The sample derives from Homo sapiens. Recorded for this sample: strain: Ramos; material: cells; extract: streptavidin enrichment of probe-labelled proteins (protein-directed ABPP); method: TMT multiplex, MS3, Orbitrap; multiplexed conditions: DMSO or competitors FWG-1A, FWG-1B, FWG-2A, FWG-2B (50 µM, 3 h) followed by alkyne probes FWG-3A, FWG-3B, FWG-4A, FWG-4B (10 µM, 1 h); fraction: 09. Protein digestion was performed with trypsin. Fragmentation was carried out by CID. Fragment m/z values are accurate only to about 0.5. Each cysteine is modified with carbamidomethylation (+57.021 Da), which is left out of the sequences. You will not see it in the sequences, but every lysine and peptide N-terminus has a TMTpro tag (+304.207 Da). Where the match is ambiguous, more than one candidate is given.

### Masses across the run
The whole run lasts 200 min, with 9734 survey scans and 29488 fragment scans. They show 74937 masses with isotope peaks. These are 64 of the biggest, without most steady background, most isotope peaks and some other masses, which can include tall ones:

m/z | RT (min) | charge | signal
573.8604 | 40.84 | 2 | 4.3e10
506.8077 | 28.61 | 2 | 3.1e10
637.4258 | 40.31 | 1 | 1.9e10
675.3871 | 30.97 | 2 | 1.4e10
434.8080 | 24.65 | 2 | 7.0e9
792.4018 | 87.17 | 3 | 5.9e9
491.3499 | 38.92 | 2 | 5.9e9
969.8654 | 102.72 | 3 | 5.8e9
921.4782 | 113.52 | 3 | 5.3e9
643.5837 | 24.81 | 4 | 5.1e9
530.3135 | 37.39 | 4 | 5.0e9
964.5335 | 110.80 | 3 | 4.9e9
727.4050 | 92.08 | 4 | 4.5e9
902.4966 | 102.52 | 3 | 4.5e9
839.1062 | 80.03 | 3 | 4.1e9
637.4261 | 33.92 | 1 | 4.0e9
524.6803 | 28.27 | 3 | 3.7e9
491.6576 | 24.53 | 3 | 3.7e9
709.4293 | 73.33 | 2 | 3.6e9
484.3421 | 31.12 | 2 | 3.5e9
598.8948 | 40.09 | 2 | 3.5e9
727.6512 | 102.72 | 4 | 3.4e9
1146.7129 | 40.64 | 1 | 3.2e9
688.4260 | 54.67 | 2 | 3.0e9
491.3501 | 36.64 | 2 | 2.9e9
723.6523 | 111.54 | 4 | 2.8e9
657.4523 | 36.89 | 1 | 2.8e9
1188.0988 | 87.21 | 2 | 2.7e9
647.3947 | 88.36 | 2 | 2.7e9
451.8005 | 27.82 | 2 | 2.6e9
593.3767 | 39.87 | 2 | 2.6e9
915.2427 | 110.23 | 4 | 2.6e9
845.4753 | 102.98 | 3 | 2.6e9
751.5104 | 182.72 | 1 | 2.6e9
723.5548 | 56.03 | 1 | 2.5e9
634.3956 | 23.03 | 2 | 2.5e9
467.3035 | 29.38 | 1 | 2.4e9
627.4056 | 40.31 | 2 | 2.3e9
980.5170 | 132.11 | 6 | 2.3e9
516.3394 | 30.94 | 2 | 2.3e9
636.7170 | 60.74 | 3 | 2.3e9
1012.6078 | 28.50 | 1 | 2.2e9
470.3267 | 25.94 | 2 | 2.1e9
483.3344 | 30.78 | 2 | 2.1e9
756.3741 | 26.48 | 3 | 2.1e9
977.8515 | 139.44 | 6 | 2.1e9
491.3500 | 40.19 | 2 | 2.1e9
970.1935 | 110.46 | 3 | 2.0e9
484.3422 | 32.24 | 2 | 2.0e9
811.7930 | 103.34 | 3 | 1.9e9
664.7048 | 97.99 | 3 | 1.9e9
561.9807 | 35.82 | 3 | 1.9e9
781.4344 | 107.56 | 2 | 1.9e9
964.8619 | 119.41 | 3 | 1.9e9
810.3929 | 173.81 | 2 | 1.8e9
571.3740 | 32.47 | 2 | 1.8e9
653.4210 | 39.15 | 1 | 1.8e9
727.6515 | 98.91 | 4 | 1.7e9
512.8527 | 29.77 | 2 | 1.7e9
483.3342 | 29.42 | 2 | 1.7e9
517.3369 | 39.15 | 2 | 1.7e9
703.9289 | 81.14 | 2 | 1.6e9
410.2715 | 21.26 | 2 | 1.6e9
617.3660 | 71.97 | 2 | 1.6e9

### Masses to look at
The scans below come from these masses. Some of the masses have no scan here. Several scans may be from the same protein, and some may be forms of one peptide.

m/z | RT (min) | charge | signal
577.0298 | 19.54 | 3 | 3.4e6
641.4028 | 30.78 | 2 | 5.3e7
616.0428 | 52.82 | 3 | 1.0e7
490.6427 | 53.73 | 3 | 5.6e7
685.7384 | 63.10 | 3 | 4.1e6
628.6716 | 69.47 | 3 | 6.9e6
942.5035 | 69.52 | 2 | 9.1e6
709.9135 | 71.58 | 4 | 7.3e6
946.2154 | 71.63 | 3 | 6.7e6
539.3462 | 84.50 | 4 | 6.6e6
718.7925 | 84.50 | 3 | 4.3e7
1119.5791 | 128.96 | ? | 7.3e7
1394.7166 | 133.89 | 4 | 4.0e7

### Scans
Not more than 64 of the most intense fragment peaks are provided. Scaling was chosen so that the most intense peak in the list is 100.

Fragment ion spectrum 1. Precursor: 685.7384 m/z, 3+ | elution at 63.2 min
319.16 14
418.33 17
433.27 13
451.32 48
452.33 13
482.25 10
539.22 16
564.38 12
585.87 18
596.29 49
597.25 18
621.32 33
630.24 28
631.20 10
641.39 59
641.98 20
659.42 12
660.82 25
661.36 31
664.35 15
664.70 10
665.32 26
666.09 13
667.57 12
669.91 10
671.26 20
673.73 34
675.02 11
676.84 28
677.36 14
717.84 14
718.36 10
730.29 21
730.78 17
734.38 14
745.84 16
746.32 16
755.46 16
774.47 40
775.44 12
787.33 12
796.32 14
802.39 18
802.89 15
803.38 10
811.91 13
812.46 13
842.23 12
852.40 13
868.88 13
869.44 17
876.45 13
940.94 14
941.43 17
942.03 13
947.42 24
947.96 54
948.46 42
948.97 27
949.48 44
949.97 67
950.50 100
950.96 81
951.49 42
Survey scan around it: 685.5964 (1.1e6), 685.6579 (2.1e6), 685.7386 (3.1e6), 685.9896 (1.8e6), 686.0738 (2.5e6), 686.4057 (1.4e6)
Best hit: QILDSAASLTGSKR
Confidence: 0.90
Annotated peaks: y5 852.40 | y10++ 641.39 | y12++ 755.46 | y13++ 811.91 | b1 433.27 | b3 659.42 | b4 774.47 | b4 isotope 775.44

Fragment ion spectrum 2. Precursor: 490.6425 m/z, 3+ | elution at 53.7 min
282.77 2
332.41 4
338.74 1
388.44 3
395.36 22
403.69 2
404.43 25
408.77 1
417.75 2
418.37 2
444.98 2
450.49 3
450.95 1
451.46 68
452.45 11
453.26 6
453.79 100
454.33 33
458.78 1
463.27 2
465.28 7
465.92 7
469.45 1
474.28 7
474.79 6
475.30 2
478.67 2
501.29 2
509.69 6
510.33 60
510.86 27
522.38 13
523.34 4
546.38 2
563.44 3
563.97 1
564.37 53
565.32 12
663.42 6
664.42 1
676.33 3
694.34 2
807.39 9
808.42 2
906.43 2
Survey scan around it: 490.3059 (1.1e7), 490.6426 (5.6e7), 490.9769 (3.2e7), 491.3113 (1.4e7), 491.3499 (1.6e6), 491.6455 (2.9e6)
Best hit: GSSASLVLK
Confidence: 0.80
Annotated peaks: y1 451.46 | y2 564.37 | y3 663.42 | y3++ 332.41 | b5 694.34 | b6 807.39 | b6++ 404.43 | b7++ 453.79 | b8++ 510.33 | b5-H2O 676.33 | b6-H2O++ 395.36 | y1 isotope 452.45 | y2 isotope 565.32 | y3 isotope 664.42 | b6 isotope 808.42

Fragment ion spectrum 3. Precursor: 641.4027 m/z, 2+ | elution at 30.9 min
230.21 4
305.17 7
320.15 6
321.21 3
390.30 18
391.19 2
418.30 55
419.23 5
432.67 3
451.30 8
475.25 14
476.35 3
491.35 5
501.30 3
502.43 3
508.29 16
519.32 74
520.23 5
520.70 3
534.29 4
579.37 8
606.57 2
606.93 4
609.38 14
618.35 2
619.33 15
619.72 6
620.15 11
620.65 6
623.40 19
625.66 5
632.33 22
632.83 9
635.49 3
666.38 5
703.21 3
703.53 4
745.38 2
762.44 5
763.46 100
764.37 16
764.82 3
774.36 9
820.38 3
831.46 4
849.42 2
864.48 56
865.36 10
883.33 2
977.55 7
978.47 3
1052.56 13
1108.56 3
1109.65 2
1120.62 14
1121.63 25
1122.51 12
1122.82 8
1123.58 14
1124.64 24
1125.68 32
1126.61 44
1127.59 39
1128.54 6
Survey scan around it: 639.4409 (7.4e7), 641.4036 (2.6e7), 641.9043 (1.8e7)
Best hit: LTPSAGK
Confidence: 0.99
Annotated peaks: y1 451.30 | y2 508.29 | y3 579.37 | y4 666.38 | y5 763.46 | y6 864.48 | b1 418.30 | b2 519.32 | b4 703.53 | b5 774.36 | b6 831.46 | y5-H2O 745.38 | b2-H2O 501.30 | a1 390.30 | precursor-H2O++ 632.33 | b1 isotope 419.23 | b2 isotope 520.23 | y5 isotope 764.37 | y6 isotope 865.36

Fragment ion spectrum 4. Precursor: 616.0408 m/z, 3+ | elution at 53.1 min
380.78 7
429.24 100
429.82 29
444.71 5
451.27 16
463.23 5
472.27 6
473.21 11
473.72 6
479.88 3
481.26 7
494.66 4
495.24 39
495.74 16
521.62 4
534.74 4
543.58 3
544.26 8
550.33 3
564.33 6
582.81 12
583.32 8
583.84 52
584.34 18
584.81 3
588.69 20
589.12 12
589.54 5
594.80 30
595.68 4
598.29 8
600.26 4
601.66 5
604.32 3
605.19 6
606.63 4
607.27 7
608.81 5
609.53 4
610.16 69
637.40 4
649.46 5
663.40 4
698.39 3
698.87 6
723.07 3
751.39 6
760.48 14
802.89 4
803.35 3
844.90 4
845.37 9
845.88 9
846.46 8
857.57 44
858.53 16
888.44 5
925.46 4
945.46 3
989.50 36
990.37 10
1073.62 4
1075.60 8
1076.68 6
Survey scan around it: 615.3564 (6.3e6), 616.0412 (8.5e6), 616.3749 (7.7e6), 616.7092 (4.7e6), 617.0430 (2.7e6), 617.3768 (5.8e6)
Best hit: SLVM[Oxidation]HTPPVLK
Confidence: 0.99
Annotated peaks: y1 451.27 | y2 564.33 | y3 663.40 | y4 760.48 | y5 857.57 | y5++ 429.24 | b3 604.32 | b4 751.39 | b5 888.44 | b5++ 444.71 | b6 989.50 | b6++ 495.24 | b10++ 698.39 | b8-H2O++ 583.32 | precursor-H2O+++ 610.16 | y5 isotope 858.53 | b6 isotope 990.37

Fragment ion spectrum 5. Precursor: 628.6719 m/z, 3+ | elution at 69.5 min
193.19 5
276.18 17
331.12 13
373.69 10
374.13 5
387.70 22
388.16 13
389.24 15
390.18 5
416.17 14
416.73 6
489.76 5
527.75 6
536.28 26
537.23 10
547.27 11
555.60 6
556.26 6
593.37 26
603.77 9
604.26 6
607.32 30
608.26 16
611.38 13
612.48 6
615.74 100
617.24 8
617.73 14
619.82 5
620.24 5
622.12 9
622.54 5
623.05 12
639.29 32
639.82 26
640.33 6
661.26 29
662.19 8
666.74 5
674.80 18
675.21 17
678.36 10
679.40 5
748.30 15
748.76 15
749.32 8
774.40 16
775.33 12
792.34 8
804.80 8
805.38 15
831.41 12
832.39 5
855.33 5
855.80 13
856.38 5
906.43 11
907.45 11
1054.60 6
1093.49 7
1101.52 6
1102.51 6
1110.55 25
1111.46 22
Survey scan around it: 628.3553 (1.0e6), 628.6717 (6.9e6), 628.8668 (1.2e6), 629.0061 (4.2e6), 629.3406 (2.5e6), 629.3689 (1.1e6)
Best hit: NQNIGFNNAAFITR
Confidence: 0.99
Annotated peaks: y2 276.18 | y3 389.24 | y4 536.28 | y5 607.32 | y6 678.36 | y7 792.34 | y8 906.43 | y9++ 527.75 | y10 1110.55 | y10++ 556.26 | b2 547.27 | b4 774.40 | b5 831.41 | b5++ 416.17 | b9++ 639.29 | b10++ 674.80 | b11++ 748.76 | b12++ 805.38 | b13++ 855.80 | y10-NH3 1093.49 | y7-H2O++ or b4++ 387.70 | y3 isotope 390.18 | y4 isotope 537.23 | y6 isotope 679.40 | b5 isotope 832.39 | y10 isotope 1111.46

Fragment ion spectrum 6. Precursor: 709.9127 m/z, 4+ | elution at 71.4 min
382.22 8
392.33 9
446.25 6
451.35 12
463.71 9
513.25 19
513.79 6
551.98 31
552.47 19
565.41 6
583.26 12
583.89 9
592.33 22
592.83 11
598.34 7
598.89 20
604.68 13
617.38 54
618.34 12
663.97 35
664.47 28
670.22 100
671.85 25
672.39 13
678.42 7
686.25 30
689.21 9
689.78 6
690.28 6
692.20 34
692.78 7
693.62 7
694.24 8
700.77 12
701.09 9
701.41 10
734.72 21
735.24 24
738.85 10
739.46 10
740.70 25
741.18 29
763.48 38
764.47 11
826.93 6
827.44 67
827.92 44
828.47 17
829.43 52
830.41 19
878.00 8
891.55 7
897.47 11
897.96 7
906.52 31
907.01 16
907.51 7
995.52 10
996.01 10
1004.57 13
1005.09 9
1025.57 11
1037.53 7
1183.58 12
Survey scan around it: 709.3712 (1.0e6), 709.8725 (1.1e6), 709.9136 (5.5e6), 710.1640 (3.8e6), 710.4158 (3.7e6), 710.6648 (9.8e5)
Best hit: SPQPDPVGTPTIFKPQSK
Confidence: 0.99
Annotated peaks: y1 451.35 | y4 763.48 | y4++ 382.22 | y5++ 598.34 | y9++ 827.44 | y9+++ 551.98 | y10++ 878.00 | y11++ 906.52 | y13++ 1004.57 | y13+++ 670.22 | b1 392.33 | b3 617.38 | b5 829.43 | b7 1025.57 | b9 1183.58 | b9++ 592.33 | b14++ 1037.53 | b3 isotope 618.34 | y4 isotope 764.47 | b5 isotope 830.41

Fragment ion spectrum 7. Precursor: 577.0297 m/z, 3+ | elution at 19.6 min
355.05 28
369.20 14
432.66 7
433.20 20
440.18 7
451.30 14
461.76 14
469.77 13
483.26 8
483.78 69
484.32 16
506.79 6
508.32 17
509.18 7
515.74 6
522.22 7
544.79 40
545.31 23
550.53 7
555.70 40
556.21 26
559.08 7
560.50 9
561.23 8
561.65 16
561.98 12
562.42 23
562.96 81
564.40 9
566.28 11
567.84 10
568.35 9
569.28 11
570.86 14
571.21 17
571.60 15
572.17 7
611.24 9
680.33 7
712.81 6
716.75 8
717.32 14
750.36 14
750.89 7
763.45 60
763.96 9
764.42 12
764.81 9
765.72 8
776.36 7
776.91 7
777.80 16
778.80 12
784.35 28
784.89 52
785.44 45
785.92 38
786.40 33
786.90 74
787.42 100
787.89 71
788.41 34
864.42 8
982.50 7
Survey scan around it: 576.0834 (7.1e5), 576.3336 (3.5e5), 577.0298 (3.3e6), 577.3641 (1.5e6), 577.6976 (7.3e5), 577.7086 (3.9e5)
Best hit: KQTPSAGK
Confidence: 0.98
Annotated peaks: y1 451.30 | y2 508.32 | y5 763.45 | y6 864.42 | y6++ 432.66 | b1++ 369.20 | b3++ 483.78 | b6++ 611.24 | y3-NH3 562.42 | precursor-H2O+++ 571.21 | y2 isotope 509.18

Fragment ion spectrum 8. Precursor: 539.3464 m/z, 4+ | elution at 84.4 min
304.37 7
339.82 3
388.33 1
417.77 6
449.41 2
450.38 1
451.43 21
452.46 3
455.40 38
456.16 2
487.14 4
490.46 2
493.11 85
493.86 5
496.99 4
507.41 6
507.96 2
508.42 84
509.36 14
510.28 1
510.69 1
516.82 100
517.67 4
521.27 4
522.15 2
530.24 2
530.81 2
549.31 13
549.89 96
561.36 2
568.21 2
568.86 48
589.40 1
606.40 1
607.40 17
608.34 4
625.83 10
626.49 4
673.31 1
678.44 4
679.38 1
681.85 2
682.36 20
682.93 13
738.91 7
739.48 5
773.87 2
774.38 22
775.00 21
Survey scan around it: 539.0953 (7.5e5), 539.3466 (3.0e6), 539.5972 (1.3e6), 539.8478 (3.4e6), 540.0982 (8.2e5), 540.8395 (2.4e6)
Best hit: VGVKEELLAVGK
Confidence: 0.99
Annotated peaks: y1 451.43 | y2 508.42 | y3 607.40 | y3++ 304.37 | y4 678.44 | y4++ 339.82 | b4++ 496.99 | b6++ 625.83 | b7++ 682.36 | b8++ 738.91 | b9++ or y5-NH3 774.38 | y1 isotope 452.46 | y2 isotope 509.36 | y3 isotope 608.34 | y4 isotope 679.38

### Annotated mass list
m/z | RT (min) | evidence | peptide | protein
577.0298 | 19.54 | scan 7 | KQTPSAGK | MKI67
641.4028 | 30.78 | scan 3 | LTPSAGK | MKI67
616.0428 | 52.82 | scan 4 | SLVM[Oxidation]HTPPVLK | MKI67
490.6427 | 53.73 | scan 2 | GSSASLVLK (uncertain) | -
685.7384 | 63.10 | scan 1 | QILDSAASLTGSKR | MKI67
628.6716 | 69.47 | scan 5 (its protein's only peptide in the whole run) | NQNIGFNNAAFITR | ALG11 (rests on one peptide)
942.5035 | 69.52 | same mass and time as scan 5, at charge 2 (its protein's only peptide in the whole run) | NQNIGFNNAAFITR | ALG11 (rests on one peptide)
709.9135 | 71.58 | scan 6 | SPQPDPVGTPTIFKPQSK | MKI67
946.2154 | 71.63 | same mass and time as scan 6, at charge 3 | SPQPDPVGTPTIFKPQSK | MKI67
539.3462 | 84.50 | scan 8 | VGVKEELLAVGK | MKI67
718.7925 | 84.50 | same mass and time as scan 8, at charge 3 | VGVKEELLAVGK | MKI67
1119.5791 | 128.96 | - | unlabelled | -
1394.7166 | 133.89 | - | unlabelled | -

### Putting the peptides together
- Scans 1, 3, 4, 6, 7 and 8: 6 peptides of Proliferation marker protein Ki-67 (MKI67, P46013). These scans cover residues 538-548, 1032-1043, 1166-1172, 1682-1695, 1773-1780 and 2223-2240 of its 3256 residues.